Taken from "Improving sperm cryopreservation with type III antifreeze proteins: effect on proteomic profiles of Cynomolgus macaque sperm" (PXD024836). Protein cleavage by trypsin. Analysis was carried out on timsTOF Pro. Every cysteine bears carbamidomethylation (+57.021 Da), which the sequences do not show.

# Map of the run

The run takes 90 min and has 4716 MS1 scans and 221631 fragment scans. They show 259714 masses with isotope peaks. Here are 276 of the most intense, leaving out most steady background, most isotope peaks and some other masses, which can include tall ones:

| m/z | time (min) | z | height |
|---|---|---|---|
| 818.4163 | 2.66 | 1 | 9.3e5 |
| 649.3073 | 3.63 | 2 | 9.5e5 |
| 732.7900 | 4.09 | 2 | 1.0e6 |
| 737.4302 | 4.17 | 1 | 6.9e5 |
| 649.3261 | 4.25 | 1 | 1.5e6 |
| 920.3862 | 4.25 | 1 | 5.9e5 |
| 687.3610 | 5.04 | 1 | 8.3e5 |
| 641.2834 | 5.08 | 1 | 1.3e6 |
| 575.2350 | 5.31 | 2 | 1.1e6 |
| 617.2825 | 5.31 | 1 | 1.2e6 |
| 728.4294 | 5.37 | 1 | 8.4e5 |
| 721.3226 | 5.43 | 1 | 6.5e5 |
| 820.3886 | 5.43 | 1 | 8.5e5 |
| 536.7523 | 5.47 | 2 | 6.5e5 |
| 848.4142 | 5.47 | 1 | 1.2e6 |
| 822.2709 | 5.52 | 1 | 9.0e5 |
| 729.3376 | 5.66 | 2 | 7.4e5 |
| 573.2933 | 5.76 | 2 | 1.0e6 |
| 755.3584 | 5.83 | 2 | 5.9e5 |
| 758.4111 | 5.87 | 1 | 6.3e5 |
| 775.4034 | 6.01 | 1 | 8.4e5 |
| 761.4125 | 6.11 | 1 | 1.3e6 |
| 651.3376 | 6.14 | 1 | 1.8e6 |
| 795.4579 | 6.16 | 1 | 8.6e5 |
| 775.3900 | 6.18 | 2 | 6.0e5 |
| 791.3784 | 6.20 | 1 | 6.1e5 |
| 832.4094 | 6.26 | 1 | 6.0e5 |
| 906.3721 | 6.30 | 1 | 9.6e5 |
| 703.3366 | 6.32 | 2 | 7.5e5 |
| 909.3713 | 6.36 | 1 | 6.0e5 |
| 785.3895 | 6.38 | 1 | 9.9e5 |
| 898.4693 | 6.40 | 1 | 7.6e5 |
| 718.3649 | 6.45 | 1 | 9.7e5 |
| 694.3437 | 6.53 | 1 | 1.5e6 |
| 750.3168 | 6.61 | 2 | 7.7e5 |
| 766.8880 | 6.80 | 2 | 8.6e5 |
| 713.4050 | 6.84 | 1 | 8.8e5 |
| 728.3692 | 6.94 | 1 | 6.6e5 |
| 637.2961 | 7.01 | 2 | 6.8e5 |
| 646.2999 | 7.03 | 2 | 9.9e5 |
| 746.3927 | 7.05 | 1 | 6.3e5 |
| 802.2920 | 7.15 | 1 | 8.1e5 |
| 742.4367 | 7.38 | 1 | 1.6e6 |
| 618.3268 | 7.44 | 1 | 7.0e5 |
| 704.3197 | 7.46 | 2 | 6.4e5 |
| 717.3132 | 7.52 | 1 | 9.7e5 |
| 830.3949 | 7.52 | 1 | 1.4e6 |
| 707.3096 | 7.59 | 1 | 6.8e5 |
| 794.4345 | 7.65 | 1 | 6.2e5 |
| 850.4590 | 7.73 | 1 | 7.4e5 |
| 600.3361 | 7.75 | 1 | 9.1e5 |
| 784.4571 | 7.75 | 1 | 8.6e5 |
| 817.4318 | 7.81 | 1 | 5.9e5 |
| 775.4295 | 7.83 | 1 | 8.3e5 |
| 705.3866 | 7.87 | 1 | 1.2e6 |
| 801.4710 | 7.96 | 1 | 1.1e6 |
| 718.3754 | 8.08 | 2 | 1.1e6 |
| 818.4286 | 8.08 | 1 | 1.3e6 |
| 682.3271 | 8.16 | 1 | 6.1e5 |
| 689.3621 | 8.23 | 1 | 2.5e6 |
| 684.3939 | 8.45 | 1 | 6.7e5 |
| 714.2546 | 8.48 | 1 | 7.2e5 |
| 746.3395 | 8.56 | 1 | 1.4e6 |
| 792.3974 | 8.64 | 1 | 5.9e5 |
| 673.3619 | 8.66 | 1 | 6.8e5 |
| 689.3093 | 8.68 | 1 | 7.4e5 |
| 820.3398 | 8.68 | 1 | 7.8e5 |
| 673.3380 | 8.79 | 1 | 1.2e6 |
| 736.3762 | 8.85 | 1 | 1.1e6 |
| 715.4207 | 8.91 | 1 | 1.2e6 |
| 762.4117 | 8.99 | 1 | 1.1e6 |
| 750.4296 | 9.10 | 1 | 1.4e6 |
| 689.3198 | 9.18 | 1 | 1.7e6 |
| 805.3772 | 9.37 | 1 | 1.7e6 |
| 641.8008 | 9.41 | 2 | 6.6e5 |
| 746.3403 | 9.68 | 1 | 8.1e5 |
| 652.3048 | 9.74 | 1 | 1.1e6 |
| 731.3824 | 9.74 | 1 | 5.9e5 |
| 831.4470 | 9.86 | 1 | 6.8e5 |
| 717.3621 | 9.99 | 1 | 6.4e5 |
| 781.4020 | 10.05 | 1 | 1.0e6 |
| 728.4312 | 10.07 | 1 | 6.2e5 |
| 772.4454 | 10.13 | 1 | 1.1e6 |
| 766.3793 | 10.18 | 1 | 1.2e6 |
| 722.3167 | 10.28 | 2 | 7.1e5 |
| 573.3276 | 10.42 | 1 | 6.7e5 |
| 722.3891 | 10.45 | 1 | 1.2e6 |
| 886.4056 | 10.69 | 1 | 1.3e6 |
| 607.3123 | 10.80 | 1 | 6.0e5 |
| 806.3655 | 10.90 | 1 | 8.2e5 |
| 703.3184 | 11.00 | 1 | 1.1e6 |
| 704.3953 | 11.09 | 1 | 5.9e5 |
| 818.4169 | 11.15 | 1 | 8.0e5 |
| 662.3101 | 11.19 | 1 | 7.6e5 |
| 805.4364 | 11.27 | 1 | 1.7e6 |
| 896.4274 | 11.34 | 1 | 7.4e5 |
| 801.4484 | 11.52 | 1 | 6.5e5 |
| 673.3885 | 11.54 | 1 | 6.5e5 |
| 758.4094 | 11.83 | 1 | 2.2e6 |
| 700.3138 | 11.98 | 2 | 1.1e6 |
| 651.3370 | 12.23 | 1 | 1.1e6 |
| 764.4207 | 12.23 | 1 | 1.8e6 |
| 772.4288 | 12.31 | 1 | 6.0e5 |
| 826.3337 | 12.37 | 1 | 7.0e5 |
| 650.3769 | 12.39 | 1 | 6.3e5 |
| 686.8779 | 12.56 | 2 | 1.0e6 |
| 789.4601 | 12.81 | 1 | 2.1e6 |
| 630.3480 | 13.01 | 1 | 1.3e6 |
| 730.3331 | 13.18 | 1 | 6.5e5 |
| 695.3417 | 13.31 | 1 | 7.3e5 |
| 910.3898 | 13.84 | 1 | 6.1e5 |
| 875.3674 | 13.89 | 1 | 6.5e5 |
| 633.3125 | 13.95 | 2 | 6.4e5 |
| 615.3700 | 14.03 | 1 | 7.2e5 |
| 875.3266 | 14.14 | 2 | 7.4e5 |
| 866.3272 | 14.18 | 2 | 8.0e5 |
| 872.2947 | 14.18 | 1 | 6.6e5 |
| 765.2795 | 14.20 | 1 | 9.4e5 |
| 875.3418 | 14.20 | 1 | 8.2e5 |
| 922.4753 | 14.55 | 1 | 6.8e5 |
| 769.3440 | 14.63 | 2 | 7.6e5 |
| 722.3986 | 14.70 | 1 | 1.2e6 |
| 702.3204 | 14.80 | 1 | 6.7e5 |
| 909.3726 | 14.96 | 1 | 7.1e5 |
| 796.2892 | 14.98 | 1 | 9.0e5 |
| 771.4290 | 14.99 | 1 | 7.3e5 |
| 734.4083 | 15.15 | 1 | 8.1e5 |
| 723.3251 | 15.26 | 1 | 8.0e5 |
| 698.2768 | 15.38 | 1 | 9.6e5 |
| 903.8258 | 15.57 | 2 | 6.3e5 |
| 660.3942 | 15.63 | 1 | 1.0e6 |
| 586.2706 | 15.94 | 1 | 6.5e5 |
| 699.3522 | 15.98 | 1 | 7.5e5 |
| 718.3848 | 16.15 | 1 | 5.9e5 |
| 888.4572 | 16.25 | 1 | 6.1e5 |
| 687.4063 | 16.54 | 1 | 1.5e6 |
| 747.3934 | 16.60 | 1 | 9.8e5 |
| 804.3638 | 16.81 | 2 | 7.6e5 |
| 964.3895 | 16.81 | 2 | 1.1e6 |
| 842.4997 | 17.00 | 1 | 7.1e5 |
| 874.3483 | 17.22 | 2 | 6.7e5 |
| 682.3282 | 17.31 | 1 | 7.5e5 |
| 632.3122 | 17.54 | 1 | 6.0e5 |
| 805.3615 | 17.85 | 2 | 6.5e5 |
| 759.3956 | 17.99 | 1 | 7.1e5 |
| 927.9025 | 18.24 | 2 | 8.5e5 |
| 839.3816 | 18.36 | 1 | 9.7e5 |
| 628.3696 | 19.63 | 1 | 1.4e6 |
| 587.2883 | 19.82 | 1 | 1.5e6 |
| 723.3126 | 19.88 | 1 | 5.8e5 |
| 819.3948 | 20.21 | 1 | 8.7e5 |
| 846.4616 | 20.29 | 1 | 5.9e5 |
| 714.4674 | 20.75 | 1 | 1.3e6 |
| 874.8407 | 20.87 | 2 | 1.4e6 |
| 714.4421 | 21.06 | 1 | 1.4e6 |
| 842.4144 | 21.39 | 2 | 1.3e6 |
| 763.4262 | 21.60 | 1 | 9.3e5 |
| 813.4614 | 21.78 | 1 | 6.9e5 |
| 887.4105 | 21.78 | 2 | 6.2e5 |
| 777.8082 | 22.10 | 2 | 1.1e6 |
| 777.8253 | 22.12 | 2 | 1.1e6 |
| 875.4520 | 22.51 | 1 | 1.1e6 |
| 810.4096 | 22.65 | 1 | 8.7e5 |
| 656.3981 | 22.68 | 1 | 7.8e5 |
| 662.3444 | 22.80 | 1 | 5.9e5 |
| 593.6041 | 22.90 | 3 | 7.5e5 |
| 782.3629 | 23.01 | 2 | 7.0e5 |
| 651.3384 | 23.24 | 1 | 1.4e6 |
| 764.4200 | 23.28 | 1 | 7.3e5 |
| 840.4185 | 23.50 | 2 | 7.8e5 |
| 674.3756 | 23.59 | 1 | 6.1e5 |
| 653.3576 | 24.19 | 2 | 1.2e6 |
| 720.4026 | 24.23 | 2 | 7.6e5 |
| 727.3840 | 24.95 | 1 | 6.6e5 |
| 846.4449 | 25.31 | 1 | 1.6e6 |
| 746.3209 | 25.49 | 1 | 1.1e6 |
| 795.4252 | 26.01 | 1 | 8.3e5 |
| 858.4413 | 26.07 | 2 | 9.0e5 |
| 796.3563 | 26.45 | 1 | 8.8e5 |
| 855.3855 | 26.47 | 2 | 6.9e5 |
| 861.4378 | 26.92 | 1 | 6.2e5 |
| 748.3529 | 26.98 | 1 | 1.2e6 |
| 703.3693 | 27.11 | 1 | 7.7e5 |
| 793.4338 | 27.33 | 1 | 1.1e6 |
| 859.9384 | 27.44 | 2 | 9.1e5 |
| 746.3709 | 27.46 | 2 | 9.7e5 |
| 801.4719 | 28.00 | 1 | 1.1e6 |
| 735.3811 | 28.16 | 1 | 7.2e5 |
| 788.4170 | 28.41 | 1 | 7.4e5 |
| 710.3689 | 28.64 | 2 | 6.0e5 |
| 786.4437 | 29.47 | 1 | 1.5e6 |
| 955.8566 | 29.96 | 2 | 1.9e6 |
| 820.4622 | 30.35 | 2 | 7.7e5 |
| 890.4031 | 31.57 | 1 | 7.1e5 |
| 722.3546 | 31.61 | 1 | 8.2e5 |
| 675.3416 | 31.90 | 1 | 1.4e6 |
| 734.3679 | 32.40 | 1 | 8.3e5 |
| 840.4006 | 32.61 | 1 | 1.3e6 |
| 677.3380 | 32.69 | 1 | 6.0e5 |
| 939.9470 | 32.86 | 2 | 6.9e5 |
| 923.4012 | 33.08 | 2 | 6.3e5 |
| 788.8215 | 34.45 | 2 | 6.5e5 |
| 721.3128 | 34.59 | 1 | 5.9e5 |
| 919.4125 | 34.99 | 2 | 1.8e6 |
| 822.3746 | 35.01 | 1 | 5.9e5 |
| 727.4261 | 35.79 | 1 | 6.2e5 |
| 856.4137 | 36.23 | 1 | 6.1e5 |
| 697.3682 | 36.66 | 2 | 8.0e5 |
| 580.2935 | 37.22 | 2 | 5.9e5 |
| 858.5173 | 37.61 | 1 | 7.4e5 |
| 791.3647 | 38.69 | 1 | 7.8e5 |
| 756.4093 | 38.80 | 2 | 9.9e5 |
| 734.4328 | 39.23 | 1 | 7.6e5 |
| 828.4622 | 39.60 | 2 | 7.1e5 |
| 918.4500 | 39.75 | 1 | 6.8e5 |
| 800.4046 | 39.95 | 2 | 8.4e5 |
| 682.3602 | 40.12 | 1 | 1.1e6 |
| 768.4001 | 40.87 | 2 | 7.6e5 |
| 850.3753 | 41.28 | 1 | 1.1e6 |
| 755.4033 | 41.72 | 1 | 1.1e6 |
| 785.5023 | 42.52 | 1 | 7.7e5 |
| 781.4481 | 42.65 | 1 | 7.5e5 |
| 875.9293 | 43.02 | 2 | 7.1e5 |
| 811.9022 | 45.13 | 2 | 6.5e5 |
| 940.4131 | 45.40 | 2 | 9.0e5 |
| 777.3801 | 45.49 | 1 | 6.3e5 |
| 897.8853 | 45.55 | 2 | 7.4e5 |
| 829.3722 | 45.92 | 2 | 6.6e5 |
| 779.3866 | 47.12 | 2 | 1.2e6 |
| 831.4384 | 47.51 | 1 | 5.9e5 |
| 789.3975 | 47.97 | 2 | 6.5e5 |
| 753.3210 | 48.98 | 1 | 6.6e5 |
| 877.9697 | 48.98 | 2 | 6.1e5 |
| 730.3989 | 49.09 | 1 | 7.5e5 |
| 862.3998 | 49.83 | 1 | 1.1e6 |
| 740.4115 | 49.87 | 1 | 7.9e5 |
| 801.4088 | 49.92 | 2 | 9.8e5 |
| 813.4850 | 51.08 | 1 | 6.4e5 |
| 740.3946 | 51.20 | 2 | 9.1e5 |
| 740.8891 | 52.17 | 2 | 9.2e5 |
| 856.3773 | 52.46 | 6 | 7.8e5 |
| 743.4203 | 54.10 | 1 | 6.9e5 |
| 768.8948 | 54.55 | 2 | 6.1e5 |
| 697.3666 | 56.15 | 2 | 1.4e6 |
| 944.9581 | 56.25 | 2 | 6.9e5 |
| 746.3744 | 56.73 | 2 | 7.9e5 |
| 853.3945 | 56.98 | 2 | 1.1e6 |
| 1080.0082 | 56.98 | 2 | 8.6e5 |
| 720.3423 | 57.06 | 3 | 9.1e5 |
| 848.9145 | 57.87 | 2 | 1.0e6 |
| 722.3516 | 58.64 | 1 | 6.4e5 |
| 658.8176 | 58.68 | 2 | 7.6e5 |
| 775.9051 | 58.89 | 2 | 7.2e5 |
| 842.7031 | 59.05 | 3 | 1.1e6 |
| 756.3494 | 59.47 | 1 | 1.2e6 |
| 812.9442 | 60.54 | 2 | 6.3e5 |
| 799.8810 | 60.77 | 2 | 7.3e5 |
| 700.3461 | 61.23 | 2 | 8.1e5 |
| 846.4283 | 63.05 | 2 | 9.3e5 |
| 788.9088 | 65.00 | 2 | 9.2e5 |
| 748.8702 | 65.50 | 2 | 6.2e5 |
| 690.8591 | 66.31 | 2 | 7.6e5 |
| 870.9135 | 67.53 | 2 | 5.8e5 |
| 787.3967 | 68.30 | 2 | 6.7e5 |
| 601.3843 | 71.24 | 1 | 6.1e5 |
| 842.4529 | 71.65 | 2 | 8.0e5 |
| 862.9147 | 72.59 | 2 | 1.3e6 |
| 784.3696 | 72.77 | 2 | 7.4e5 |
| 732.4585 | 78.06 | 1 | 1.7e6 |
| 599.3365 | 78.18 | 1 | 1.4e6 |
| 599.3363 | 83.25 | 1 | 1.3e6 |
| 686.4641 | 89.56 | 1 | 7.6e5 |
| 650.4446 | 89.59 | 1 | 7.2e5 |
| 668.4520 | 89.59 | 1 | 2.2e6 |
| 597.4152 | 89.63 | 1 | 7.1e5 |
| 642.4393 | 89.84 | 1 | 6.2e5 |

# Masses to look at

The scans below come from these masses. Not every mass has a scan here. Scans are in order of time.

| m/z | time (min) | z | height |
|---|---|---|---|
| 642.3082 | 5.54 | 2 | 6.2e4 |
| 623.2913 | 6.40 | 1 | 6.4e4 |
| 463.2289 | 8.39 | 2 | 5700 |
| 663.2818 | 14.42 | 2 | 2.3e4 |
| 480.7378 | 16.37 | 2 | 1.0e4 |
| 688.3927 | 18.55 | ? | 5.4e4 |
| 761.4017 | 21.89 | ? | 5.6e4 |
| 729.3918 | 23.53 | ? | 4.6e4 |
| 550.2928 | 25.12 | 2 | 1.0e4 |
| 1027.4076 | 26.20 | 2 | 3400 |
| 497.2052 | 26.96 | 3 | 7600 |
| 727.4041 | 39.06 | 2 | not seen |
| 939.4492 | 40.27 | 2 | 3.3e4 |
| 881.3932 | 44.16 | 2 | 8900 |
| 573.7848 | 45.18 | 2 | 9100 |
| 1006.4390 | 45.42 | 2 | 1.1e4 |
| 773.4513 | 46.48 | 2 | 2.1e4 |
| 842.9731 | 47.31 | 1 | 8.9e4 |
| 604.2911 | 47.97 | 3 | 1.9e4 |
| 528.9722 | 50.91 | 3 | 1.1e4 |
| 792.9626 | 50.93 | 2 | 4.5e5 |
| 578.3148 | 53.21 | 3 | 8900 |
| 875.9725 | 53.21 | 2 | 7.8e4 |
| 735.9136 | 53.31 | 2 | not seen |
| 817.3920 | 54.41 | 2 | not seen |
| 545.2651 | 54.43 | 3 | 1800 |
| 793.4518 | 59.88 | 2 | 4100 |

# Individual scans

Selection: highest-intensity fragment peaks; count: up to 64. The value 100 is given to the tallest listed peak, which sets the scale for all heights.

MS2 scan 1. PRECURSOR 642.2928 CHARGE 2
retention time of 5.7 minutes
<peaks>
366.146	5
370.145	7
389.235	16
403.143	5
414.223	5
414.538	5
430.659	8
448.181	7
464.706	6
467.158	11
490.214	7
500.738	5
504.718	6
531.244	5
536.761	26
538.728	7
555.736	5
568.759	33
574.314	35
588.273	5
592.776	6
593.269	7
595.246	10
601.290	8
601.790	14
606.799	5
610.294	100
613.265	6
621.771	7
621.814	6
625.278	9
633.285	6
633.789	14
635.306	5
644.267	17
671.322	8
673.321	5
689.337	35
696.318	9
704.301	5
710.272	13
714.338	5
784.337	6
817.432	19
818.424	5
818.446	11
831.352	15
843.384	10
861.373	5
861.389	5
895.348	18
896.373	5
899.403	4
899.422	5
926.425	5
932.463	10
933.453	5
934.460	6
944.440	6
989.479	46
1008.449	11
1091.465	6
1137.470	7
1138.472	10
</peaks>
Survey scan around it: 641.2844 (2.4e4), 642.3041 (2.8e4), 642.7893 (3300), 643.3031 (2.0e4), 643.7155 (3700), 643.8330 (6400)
Fragment ions: y_3 389.235; y_5 574.314; y_6 689.337; y_7 817.432; y_8 932.463; y_9 989.479; y_10^2 568.759; b_4 467.158; b_5 595.246; b_6 710.272; b_8 895.348; b_8^2 448.181; b_9 1008.449; b_9^2 504.718; b_10 1137.470; y_6-H2O 671.322; y_10-CH4SO^2 536.761; b_8-CH4SO 831.352; b_9-CH4SO 944.440; precursor-CH4SO^2 610.294; precursor-H2O^2 633.285; precursor-NH3^2 633.789
Putative peptide: FM[+15.9949]GDKDGQLEK
ID confidence: 0.99

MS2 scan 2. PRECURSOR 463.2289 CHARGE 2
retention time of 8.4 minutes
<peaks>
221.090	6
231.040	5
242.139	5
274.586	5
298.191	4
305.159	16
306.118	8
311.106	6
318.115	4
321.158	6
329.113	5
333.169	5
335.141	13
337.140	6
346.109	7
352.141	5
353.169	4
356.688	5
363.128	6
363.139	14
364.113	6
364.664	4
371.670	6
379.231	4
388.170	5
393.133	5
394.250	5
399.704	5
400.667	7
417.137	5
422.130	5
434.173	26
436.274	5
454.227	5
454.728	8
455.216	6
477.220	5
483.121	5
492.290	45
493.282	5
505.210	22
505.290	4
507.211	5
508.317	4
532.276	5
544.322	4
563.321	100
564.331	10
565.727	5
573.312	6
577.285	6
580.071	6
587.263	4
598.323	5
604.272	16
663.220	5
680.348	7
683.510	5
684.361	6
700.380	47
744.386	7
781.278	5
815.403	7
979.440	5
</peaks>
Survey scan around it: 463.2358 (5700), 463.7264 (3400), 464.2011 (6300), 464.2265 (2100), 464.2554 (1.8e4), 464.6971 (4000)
Fragment ions: y_4 492.290; y_5 563.321; y_6 700.380; b_3 363.139; b_4 434.173; b_5 505.210; b_6 604.272; y_2-NH3 305.159; b_3-NH3 346.109; b_6-NH3 587.263; a_3 335.141; precursor-H2O^2 454.227; precursor-NH3^2 454.728
Putative peptide: [-17.0265]-QNHAAVFR
ID confidence: 0.99

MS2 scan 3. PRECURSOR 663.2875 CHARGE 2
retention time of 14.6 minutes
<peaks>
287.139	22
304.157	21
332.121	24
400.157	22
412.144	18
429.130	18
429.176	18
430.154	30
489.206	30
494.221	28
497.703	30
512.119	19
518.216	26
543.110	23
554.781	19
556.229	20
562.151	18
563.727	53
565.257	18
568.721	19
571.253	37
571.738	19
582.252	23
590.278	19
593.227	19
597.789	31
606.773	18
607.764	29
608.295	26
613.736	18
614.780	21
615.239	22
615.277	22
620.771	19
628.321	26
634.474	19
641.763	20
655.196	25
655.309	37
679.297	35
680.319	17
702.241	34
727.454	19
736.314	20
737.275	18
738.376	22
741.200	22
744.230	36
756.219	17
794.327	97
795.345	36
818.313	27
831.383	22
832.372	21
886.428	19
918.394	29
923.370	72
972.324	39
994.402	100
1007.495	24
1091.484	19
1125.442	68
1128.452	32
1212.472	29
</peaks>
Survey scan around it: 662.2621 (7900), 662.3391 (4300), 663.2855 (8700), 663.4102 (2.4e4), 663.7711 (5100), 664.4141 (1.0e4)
Fragment ions: y_4 494.221; y_5 565.257; y_6 679.297; y_7 794.327; y_8 923.370; y_9 994.402; y_9^2 497.703; y_10 1125.442; y_11 1212.472; internal-MAE 332.121; internal-AEDN 430.154
Putative peptide: LSMAEDNAESMK
ID confidence: 0.90

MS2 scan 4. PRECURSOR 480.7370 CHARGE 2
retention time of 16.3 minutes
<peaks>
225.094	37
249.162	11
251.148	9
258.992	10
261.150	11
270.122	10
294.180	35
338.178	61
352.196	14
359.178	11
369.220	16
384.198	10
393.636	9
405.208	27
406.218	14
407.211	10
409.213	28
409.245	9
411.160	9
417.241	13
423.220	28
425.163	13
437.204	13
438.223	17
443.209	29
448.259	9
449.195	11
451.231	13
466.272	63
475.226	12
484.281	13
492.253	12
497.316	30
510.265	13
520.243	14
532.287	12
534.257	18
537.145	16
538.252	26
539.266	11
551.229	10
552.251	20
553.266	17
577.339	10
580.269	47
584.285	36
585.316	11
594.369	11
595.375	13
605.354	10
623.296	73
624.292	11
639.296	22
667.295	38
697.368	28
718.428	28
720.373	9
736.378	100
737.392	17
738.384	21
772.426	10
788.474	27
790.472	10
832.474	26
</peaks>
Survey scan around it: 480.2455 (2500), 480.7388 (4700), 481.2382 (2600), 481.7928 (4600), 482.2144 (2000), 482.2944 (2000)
Fragment ions: y_2 294.180; y_3 423.220; y_4 552.251; y_5 623.296; y_6 736.378; b_2 225.094; b_3 338.178; b_4 409.213; b_5 538.252; b_6 667.295; y_3-H2O 405.208; y_4-H2O 534.257; b_5-H2O 520.243; internal-LAEE 443.209
Putative peptide: SHLAEEFK
ID confidence: 0.95

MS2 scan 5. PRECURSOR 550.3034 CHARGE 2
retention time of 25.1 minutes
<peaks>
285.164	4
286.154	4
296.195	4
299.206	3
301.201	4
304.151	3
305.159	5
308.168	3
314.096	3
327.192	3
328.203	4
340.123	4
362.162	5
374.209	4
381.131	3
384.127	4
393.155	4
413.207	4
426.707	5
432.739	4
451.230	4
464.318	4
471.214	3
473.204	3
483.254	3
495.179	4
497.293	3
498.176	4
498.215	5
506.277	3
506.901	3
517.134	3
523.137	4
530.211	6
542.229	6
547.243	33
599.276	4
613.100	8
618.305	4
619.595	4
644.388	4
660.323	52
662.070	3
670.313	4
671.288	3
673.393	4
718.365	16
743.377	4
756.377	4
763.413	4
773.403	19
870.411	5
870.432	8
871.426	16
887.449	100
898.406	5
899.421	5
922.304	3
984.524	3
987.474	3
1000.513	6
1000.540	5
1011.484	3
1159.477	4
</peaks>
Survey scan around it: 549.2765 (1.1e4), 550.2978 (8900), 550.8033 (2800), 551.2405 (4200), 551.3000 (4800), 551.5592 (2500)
Fragment ions: y_4 547.243; y_5 660.323; y_6 773.403; y_7 887.449; y_8 1000.540; y_4-NH3 530.211; y_6-NH3 756.377; y_7-NH3 870.432; a_3 299.206
Putative peptide: VINLINEER
ID confidence: 0.99

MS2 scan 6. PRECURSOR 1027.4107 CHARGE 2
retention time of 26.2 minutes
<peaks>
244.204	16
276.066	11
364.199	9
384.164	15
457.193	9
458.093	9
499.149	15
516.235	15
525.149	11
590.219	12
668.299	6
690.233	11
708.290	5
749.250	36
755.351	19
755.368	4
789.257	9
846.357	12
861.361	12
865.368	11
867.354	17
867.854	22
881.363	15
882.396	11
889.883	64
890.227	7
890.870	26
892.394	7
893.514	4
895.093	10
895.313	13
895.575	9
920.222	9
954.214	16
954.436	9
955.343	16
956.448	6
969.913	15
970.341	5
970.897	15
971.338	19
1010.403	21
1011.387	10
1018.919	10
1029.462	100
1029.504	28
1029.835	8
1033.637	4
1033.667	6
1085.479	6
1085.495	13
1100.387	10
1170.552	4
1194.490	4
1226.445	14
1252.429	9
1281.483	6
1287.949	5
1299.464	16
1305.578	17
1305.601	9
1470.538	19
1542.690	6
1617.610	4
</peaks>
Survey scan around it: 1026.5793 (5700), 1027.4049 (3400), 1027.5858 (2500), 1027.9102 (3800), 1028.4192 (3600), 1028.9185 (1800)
Fragment ions: y_6 755.351; y_8 954.436; y_9 1085.495; y_11 1305.578; y_16^2 889.883; y_17^2 969.913; b_2 276.066; b_7 749.250; b_10 1100.387; b_12 1299.464; y_16-NH3^2 881.363; b_12-H2O 1281.483; b_14-NH3 1470.538; precursor-NH3^2 1018.919
Putative peptide: DCPGSTMGYMAQSTQYEK
ID confidence: 0.55

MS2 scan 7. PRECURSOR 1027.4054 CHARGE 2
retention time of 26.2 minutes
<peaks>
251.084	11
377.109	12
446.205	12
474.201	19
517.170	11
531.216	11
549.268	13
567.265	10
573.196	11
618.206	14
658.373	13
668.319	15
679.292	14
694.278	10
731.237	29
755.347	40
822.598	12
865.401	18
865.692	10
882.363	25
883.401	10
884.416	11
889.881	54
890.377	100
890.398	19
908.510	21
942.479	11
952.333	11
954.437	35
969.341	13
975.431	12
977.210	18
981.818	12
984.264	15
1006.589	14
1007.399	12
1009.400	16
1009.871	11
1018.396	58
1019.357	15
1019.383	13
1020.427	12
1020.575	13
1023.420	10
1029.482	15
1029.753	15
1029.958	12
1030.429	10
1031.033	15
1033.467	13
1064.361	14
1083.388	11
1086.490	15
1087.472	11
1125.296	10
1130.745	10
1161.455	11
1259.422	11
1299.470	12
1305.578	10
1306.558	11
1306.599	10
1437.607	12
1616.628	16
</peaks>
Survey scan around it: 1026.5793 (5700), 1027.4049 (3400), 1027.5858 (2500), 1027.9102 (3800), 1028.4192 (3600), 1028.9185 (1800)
Fragment ions: y_4 567.265; y_5 668.319; y_6 755.347; y_7 883.401; y_8 954.437; y_11 1305.578; y_16^2 889.881; b_5 517.170; b_6 618.206; b_9 969.341; b_12 1299.470; y_4-H2O 549.268; y_7-H2O 865.401; b_7-H2O 731.237; precursor-H2O^2 1018.396; internal-PGSTM 474.201; internal-PGSTMG 531.216; y_16^2+i 890.377
Putative peptide: DCPGSTMGYMAQSTQYEK
ID confidence: 0.90

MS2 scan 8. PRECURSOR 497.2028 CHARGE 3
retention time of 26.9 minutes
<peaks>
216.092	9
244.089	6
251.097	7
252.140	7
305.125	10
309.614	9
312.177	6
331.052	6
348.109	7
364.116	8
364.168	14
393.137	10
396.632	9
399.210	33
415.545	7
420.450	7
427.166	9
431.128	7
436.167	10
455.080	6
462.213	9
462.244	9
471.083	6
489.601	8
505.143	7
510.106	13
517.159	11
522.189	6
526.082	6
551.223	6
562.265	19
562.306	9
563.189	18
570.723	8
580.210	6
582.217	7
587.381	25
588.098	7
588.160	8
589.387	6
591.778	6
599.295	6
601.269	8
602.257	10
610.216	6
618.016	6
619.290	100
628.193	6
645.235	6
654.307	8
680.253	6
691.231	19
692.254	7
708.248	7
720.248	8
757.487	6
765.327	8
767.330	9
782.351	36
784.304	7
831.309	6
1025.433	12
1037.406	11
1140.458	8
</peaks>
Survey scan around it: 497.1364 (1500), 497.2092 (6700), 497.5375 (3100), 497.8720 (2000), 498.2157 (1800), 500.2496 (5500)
Fragment ions: y_2 312.177; y_3 399.210; y_4 562.265; y_5 619.290; y_6 782.351; y_8 1025.433; y_9 1140.458; b_5 708.248; y_5-H2O 601.269; y_5-NH3 602.257; y_6-NH3 765.327; b_5-NH3 691.231; internal-YDN 393.137
Putative peptide: WYDNEYGYSHR
ID confidence: 0.99

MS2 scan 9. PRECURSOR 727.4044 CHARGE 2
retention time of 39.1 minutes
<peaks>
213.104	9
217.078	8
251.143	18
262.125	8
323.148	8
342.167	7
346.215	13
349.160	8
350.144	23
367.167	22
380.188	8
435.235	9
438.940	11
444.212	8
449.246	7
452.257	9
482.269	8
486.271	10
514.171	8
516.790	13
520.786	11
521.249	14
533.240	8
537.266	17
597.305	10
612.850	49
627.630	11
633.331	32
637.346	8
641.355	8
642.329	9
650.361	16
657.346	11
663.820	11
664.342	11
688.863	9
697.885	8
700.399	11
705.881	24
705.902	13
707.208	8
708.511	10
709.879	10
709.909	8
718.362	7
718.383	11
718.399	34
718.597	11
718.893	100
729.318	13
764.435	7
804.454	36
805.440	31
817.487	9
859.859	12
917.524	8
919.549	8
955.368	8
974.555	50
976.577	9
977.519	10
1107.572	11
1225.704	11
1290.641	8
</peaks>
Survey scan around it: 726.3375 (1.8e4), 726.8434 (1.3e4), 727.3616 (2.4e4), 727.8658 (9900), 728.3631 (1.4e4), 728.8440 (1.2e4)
Fragment ions: y_7 804.454; y_8 917.524; y_9 974.555; y_11^2 612.850; b_3 367.167; b_5 537.266; b_6 650.361; b_10 1107.572; b_3-H2O 349.160; b_3-NH3 350.144; b_6-NH3 633.331; precursor-H2O^2 718.399; precursor-NH3^2 718.893
Putative peptide: QTHLGLPVFNTVK
ID confidence: 0.80

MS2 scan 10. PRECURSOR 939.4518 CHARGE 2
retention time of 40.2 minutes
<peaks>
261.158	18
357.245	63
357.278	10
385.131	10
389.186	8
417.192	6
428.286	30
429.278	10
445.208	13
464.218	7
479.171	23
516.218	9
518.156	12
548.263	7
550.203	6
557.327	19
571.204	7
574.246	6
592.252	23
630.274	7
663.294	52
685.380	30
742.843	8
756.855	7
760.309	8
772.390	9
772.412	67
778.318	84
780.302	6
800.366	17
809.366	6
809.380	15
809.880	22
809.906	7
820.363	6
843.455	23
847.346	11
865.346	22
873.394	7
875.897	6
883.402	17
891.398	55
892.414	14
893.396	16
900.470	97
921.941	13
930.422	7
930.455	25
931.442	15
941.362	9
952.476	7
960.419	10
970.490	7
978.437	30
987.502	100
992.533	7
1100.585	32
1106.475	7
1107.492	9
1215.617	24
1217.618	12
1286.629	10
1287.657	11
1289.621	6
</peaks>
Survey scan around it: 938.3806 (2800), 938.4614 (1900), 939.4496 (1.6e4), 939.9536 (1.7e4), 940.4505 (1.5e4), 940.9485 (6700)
Fragment ions: y_3 357.245; y_4 428.286; y_5 557.327; y_6 685.380; y_7 772.412; y_8 843.455; y_9 900.470; y_10 987.502; y_11 1100.585; y_12 1215.617; y_13 1286.629; y_16^2 809.380; b_2 261.158; b_5 592.252; b_6 663.294; b_7 778.318; b_8 891.398; b_9 978.437; b_11 1106.475; y_10-NH3 970.490; y_15-H2O^2 756.855; y_16-H2O^2 800.366; b_4-H2O 445.208; b_5-H2O 574.246; b_7-H2O 760.309; b_8-H2O 873.394; b_9-H2O 960.419; precursor-H2O^2 930.455; internal-FSDE 479.171; y_16^2+i 809.880
Putative peptide: IFSDEADLSGASQEAPLK
ID confidence: 0.99

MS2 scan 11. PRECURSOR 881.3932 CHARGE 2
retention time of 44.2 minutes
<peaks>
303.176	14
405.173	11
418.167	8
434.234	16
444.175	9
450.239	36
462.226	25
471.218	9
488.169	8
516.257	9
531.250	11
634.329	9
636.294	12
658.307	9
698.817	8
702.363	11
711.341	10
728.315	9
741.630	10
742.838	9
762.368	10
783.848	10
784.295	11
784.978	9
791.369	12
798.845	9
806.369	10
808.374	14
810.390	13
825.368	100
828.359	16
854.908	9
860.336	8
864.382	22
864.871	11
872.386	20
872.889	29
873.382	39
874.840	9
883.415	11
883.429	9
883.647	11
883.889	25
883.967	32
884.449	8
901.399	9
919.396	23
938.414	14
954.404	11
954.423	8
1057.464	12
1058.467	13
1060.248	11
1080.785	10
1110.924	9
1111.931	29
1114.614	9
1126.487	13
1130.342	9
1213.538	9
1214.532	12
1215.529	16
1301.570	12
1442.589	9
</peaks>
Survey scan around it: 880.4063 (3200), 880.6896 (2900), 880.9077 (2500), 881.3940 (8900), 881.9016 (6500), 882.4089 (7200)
Fragment ions: y_2 303.176; y_3 450.239; y_5 728.315; y_6 825.368; y_7 954.423; y_9 1126.487; y_10 1213.538; b_4 462.226; b_6 636.294; b_8 808.374; b_5-H2O 531.250; b_9-H2O 919.396; b_13-NH3 1442.589; a_4 434.234; precursor-H2O^2 872.386; precursor-NH3^2 872.889; y_10+i 1214.532; y_10+2i 1215.529
Putative peptide: SLNFSSATEPM[+15.9949]MFQR
ID confidence: 0.50
Lower-ranked matches: SLNFSSATEPMM[+15.9949]FQR (confidence 0.45)
The site of the modification is ambiguous.

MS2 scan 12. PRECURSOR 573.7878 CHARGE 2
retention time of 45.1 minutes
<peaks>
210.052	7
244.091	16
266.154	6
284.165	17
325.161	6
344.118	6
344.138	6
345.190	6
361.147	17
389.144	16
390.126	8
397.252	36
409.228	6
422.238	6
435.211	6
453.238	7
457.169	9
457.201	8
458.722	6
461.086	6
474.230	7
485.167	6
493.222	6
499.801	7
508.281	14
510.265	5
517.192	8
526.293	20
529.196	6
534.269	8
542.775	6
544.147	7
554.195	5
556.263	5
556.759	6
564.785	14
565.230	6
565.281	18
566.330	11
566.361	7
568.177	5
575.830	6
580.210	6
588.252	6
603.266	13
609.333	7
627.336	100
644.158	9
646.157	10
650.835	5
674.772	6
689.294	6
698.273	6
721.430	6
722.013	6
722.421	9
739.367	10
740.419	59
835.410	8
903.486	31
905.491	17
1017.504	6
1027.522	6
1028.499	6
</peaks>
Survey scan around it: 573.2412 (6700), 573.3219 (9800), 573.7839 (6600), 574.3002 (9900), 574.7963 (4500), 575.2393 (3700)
Fragment ions: y_2 284.165; y_3 397.252; y_4 526.293; y_5 627.336; y_6 740.419; y_7 903.486; b_2 244.091; y_4-H2O 508.281; y_5-H2O 609.333; y_6-H2O 722.421; b_3-H2O 389.144; b_3-NH3 390.126; b_5-H2O 603.266; precursor-H2O^2 564.785; precursor-NH3^2 565.281
Putative peptide: ENYLTELHK
ID confidence: 0.99

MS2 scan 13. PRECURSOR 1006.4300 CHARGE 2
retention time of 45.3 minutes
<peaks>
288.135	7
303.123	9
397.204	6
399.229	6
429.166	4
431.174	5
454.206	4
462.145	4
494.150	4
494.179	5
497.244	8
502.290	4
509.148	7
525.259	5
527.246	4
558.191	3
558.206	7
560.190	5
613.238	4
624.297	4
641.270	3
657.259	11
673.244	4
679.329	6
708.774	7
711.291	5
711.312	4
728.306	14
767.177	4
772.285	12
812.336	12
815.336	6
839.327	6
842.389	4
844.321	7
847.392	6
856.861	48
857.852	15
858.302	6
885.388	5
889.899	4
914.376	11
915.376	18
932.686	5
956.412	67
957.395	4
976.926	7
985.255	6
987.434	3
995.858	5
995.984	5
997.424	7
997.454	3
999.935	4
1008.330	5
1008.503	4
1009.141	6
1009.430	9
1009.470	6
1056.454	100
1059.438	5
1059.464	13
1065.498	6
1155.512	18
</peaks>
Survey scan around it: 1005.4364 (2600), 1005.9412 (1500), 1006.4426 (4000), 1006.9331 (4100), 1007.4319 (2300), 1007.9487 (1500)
Fragment ions: y_5 711.291; y_6 812.336; y_8 1056.454; y_9 1155.512; y_14^2 856.861; y_15^2 914.376; b_4 397.204; b_6 641.270; b_7 728.306; b_9 956.412; b_8-H2O 839.327; precursor-H2O^2 997.424; internal-DSEV 431.174
Putative peptide: ALDPEDSEVPFTEEDYR
ID confidence: 0.99

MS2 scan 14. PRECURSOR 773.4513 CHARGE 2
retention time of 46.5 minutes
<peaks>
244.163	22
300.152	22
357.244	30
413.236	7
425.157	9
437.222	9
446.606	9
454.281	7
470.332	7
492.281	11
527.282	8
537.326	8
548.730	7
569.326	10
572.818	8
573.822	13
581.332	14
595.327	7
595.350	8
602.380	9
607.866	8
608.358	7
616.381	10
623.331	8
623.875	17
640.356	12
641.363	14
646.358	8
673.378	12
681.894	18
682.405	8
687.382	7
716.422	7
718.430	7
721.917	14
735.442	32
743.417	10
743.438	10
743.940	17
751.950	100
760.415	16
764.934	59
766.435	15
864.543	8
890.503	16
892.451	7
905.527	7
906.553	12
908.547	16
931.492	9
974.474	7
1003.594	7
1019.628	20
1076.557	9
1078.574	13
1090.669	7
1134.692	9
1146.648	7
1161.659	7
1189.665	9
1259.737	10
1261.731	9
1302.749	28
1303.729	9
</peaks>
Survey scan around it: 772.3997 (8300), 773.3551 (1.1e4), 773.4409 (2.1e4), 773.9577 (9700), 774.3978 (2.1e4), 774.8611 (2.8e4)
Fragment ions: y_2 244.163; y_3 357.244; y_4 470.332; y_6 735.442; y_7 906.553; y_8 1019.628; y_10^2 623.875; b_3 300.152; b_4 413.236; b_5 527.282; b_6 640.356; b_9 1076.557; b_10 1189.665; b_10^2 595.327; b_11 1302.749; y_6-NH3 718.430; b_6-NH3 623.331; b_8-NH3 931.492; a_10 1161.659; precursor-NH3^2 764.934; internal-K[+43.0058]HQ 437.222
Putative peptide: ALDLNLK[+43.0058]HQILPK
ID confidence: 0.90

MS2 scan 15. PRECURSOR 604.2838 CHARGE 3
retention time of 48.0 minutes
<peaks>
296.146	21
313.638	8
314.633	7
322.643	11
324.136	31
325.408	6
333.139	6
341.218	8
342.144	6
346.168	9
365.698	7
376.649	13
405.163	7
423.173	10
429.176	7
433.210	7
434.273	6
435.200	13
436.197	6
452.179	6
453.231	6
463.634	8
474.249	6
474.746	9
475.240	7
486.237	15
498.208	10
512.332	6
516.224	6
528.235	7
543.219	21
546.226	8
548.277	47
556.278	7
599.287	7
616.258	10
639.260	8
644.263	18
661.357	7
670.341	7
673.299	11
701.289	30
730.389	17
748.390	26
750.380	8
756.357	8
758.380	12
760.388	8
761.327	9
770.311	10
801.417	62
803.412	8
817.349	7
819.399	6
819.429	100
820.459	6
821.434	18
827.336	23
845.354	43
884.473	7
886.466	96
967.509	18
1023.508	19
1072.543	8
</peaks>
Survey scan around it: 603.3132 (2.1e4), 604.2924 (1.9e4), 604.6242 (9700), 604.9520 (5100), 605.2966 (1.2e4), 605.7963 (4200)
Fragment ions: y_3 435.200; y_4 548.277; y_5 661.357; y_6 748.390; y_7 819.429; y_9 1023.508; b_4 429.176; b_6 543.219; b_7 644.263; b_7^2 322.643; b_8 701.289; b_10 845.354; b_10^2 423.173; y_6-H2O 730.389; y_6-H2O^2 365.698; y_7-H2O 801.417; y_8-H2O^2 474.746; y_8-NH3^2 475.240; b_7-H2O^2 313.638; b_8-H2O^2 342.144; b_9-H2O 770.311; b_10-H2O 827.336; a_8 673.299; a_10 817.349
Putative peptide: HSFGGGTGSGFASLLMER
ID confidence: 0.90

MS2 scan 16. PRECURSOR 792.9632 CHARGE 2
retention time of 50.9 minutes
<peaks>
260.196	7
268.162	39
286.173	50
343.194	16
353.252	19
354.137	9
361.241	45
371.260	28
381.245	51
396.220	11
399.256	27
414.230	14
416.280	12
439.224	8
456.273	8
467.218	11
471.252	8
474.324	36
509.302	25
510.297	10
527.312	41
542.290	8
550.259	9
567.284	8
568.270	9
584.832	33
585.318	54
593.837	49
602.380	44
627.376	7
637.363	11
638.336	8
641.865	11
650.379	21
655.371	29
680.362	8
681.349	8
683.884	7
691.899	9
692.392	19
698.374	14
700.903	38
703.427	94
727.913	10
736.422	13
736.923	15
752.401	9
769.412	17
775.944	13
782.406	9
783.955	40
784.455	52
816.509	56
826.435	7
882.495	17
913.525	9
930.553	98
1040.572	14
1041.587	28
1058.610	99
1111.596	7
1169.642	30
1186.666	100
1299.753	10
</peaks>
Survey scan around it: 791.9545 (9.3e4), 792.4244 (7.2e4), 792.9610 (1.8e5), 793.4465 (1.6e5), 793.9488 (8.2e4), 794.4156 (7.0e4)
Fragment ions: y_2 260.196; y_3 361.241; y_4 474.324; y_5 602.380; y_6 703.427; y_7 816.509; y_8 930.553; y_9 1058.610; y_10 1186.666; y_10^2 593.837; y_11 1299.753; y_11^2 650.379; y_12^2 700.903; y_13^2 736.422; b_3 286.173; b_4 399.256; b_5 527.312; b_6 655.371; b_7 769.412; b_8 882.495; b_10 1111.596; y_8-NH3 913.525; y_9-NH3 1041.587; y_10-NH3 1169.642; y_10-H2O^2 584.832; y_11-NH3^2 641.865; y_12-H2O^2 691.899; y_12-NH3^2 692.392; y_13-NH3^2 727.913; b_3-H2O 268.162; b_4-H2O 381.245; b_5-H2O 509.302; b_6-H2O 637.363; a_4 371.260; a_6 627.376; precursor-H2O^2 783.955; precursor-NH3^2 784.455; internal-TIQ 343.194; internal-ATIQ 414.230; internal-TIQQ 471.252; y_13^2+i 736.923
Putative peptide: LATIQQNLTQLTLK
ID confidence: 0.99

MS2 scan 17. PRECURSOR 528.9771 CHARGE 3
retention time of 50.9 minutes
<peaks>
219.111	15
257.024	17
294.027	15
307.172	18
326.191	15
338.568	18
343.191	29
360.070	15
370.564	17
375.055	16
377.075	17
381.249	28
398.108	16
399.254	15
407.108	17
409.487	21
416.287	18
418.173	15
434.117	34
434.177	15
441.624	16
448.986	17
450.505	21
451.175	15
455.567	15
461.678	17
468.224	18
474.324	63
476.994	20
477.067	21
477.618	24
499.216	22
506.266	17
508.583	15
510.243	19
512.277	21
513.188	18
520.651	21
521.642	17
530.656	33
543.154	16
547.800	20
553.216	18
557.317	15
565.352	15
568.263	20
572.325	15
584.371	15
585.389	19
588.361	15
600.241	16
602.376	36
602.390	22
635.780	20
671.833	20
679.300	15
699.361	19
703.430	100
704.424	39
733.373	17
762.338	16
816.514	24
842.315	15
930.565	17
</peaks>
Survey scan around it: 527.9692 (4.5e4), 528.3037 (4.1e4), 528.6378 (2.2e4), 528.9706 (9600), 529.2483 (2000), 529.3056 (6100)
The same neutral mass as scan 16, at another charge and at about the same time. Shared peaks include scan 16's b_4, y_4, y_5, y_6, y_7 and y_8.
Fragment ions: y_4 474.324; y_5 602.390; y_6 703.430; y_7 816.514; y_8 930.565; b_4 399.254; y_5-H2O 584.371; b_4-H2O 381.249
Putative peptide: LATIQQNLTQLTLK
ID confidence: 0.90

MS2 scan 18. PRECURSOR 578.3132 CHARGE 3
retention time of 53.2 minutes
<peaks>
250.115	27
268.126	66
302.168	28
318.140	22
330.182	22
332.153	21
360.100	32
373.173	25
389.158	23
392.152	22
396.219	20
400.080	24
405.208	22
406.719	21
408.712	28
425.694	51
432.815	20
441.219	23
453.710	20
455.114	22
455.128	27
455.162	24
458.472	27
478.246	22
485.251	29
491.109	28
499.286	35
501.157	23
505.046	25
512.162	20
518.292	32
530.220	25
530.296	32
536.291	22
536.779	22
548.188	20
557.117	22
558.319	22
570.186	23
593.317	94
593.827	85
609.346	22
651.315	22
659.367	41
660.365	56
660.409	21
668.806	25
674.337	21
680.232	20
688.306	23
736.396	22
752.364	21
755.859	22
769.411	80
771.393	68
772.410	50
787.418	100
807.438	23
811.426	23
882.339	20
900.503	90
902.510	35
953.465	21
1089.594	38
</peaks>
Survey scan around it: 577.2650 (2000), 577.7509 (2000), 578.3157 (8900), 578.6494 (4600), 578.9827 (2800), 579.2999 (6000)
Fragment ions: y_6 558.319; y_7 659.367; y_7^2 330.182; y_8 787.418; y_9 900.503; y_12^2 593.317; y_8-H2O 769.411; y_11-NH3^2 536.291; b_5-H2O 530.296; internal-TLS 302.168
Putative peptide: VTLSFPSTLQTGT[-18.0106]GTLK
ID confidence: 0.20
Lower-ranked matches: VTLSFPSTLQTGTGT[-18.0106]LK (confidence 0.15)
The site of the modification is ambiguous.

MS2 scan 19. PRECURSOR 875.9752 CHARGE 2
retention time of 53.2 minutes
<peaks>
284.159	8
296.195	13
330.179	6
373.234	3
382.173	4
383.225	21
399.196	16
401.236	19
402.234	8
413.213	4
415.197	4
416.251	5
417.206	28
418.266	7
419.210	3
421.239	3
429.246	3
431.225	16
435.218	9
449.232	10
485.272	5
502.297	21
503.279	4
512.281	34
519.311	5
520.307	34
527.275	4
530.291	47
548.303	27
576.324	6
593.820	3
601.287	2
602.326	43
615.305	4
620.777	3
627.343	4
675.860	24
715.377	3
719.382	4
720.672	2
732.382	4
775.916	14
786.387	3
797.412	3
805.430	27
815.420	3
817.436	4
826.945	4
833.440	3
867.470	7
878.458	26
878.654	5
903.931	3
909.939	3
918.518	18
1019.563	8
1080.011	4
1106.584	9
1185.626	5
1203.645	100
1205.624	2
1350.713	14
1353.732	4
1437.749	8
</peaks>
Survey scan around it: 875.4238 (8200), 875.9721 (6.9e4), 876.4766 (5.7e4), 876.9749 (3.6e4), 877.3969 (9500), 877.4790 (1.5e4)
Fragment ions: y_4 418.266; y_5 519.311; y_6 576.324; y_8 805.430; y_9 918.518; y_10 1019.563; y_11 1106.584; y_12 1203.645; y_12^2 602.326; y_13 1350.713; y_13^2 675.860; y_14 1437.749; y_14^2 719.382; y_15^2 775.916; b_4 401.236; b_5 548.303; b_7 732.382; b_8 833.440; y_12-H2O 1185.626; y_12-NH3^2 593.820; y_16-H2O^2 817.436; b_3-H2O 296.195; b_4-H2O 383.225; b_5-H2O 530.291; b_6-H2O 627.343; b_8-H2O 815.420; a_5 520.307; precursor-NH3^2 867.470; internal-TLSF 449.232; internal-PSTLQ 527.275
Putative peptide: VTLSFPSTLQTGTGTLK
ID confidence: 0.99

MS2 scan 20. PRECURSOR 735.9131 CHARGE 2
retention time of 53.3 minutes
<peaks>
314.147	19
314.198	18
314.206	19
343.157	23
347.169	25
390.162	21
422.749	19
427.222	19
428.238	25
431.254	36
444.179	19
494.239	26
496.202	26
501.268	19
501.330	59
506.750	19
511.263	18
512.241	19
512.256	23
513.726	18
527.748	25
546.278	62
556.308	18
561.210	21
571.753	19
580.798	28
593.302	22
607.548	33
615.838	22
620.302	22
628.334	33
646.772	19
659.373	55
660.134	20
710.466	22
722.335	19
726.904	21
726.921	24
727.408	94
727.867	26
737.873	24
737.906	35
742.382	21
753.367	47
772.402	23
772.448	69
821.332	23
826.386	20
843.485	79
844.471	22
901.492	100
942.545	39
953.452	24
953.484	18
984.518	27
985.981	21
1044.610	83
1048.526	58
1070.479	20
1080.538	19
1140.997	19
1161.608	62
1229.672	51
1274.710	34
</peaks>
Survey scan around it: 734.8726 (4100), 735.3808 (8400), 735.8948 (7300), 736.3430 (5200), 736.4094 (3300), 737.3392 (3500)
Fragment ions: y_4 501.330; y_7 843.485; y_8 942.545; y_10 1229.672; b_5 628.334; b_6 742.382; b_4-H2O 511.263; b_4-NH3 512.256; b_8-NH3 953.484; precursor-H2O^2 726.921; precursor-NH3^2 727.408; internal-VNE 343.157
Putative peptide: QIWTVNEVLIQK
ID confidence: 0.99

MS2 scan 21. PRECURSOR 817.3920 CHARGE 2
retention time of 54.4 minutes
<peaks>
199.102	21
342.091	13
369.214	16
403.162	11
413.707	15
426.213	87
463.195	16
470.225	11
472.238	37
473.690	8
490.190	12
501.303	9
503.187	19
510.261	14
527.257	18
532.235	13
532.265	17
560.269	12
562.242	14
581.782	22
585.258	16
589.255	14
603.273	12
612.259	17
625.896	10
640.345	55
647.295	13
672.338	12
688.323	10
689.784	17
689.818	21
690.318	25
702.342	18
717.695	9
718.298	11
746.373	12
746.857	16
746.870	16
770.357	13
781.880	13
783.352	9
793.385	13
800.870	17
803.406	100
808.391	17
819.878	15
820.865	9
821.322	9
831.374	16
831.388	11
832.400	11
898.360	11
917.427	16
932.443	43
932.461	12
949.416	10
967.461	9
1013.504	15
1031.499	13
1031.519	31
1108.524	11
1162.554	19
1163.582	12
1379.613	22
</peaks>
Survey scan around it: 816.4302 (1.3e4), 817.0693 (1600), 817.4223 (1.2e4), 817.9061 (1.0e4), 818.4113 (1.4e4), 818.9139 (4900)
Fragment ions: y_3 426.213; y_4 527.257; y_5 640.345; y_6 803.406; y_7 932.461; y_8 1031.519; y_9 1162.554; y_9^2 581.782; y_11^2 689.818; y_12^2 746.373; y_13^2 781.880; b_5 472.238; b_6 603.273; b_7 702.342; b_8 831.388; y_8-H2O 1013.504; b_6-H2O 585.258; precursor-H2O^2 808.391; y_11^2+i 690.318; y_12^2+i 746.870
Putative peptide: AALSEMVEYITHNR
ID confidence: 0.99

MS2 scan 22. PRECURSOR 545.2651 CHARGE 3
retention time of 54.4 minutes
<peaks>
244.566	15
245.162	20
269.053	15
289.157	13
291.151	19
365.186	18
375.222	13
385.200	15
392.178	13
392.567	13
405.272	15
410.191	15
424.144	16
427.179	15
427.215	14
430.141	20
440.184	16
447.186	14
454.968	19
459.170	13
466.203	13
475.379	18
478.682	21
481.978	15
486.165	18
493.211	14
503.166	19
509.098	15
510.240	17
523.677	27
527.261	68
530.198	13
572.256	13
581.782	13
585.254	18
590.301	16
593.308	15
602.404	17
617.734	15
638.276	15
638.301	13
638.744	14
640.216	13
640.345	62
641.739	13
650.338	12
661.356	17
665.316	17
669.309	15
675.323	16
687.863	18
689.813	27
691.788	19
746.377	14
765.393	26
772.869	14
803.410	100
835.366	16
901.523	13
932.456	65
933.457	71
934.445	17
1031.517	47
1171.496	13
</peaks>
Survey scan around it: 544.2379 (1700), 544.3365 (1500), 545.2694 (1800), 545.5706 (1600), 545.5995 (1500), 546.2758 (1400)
The same neutral mass as scan 21, in a different charge state and at about the same time. Shared peaks include scan 21's y_4, y_5, y_6, y_7, y_8, y_9^2, y_11^2 and y_12^2.
Fragment ions: y_2 289.157; y_4 527.261; y_5 640.345; y_6 803.410; y_7 932.456; y_8 1031.517; y_9^2 581.782; y_11^2 689.813; y_12^2 746.377; y_4-NH3 510.240; y_13-H2O^2 772.869; b_6-H2O 585.254; internal-VEY 392.178; internal-SEMV 447.186; y_7+i 933.457
Putative peptide: AALSEMVEYITHNR
ID confidence: 0.99

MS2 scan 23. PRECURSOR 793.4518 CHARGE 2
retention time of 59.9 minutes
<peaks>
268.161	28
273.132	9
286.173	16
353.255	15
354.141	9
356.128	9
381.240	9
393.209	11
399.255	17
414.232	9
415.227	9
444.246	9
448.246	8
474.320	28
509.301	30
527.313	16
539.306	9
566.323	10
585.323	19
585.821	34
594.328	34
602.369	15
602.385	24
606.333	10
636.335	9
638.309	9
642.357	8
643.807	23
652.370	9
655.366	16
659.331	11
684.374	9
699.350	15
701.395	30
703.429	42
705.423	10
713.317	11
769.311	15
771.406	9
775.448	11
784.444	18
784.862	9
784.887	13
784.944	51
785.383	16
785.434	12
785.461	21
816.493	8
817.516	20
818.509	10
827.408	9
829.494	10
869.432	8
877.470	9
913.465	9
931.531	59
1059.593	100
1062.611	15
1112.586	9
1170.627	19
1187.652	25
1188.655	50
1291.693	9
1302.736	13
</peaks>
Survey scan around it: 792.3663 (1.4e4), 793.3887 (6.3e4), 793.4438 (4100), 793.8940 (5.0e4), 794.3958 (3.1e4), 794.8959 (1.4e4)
Compared with scan 16, the neutral mass is about 0.98 Da heavier. The peaks in common include that scan's b_3, b_4, b_5, b_6, y_4, y_5 and y_6. Shifted by that mass, divided by the ion's charge: scan 16's b_10 to 1112.586, y_8 to 931.531, y_9 to 1059.593, y_10 to 1187.652, y_10^2 to 594.328.
Fragment ions: y_4 474.320; y_5 602.385; y_6 703.429; y_8 931.531; y_9 1059.593; y_10 1187.652; y_10^2 594.328; y_12^2 701.395; b_3 286.173; b_4 399.255; b_5 527.313; b_6 655.366; b_10 1112.586; y_10-NH3 1170.627; y_10-H2O^2 585.323; y_10-NH3^2 585.821; y_11-NH3^2 642.357; b_3-H2O 268.161; b_4-H2O 381.240; b_5-H2O 509.301; precursor-H2O^2 784.444; precursor-NH3^2 784.944; internal-ATIQ 414.232
Putative peptide: LATIQQN[+0.9840]LTQLTLK
ID confidence: 0.95

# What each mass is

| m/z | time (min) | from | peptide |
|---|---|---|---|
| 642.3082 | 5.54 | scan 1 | FM[+15.9949]GDKDGQLEK |
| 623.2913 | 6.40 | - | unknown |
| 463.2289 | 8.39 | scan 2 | [-17.0265]-QNHAAVFR |
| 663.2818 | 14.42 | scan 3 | LSMAEDNAESMK |
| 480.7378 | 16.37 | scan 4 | SHLAEEFK |
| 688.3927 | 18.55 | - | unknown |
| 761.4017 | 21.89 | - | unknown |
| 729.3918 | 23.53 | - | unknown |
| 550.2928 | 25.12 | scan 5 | VINLINEER |
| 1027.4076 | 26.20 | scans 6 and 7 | DCPGSTMGYMAQSTQYEK |
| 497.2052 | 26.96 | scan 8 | WYDNEYGYSHR |
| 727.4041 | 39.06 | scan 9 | QTHLGLPVFNTVK (uncertain) |
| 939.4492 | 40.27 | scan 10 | IFSDEADLSGASQEAPLK |
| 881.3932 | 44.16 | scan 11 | SLNFSSATEPM[+15.9949]MFQR (site uncertain) |
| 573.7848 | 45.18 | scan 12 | ENYLTELHK |
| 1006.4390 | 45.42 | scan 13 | ALDPEDSEVPFTEEDYR |
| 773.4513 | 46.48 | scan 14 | ALDLNLK[+43.0058]HQILPK |
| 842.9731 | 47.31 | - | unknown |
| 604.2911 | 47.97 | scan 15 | HSFGGGTGSGFASLLMER |
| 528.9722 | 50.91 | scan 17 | LATIQQNLTQLTLK |
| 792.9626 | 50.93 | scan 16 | LATIQQNLTQLTLK |
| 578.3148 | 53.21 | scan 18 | VTLSFPSTLQTGT[-18.0106]GTLK (only a guess) |
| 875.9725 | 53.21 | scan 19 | VTLSFPSTLQTGTGTLK |
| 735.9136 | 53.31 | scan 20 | QIWTVNEVLIQK |
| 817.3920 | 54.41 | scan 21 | AALSEMVEYITHNR |
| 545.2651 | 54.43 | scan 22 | AALSEMVEYITHNR |
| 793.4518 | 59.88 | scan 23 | LATIQQN[+0.9840]LTQLTLK |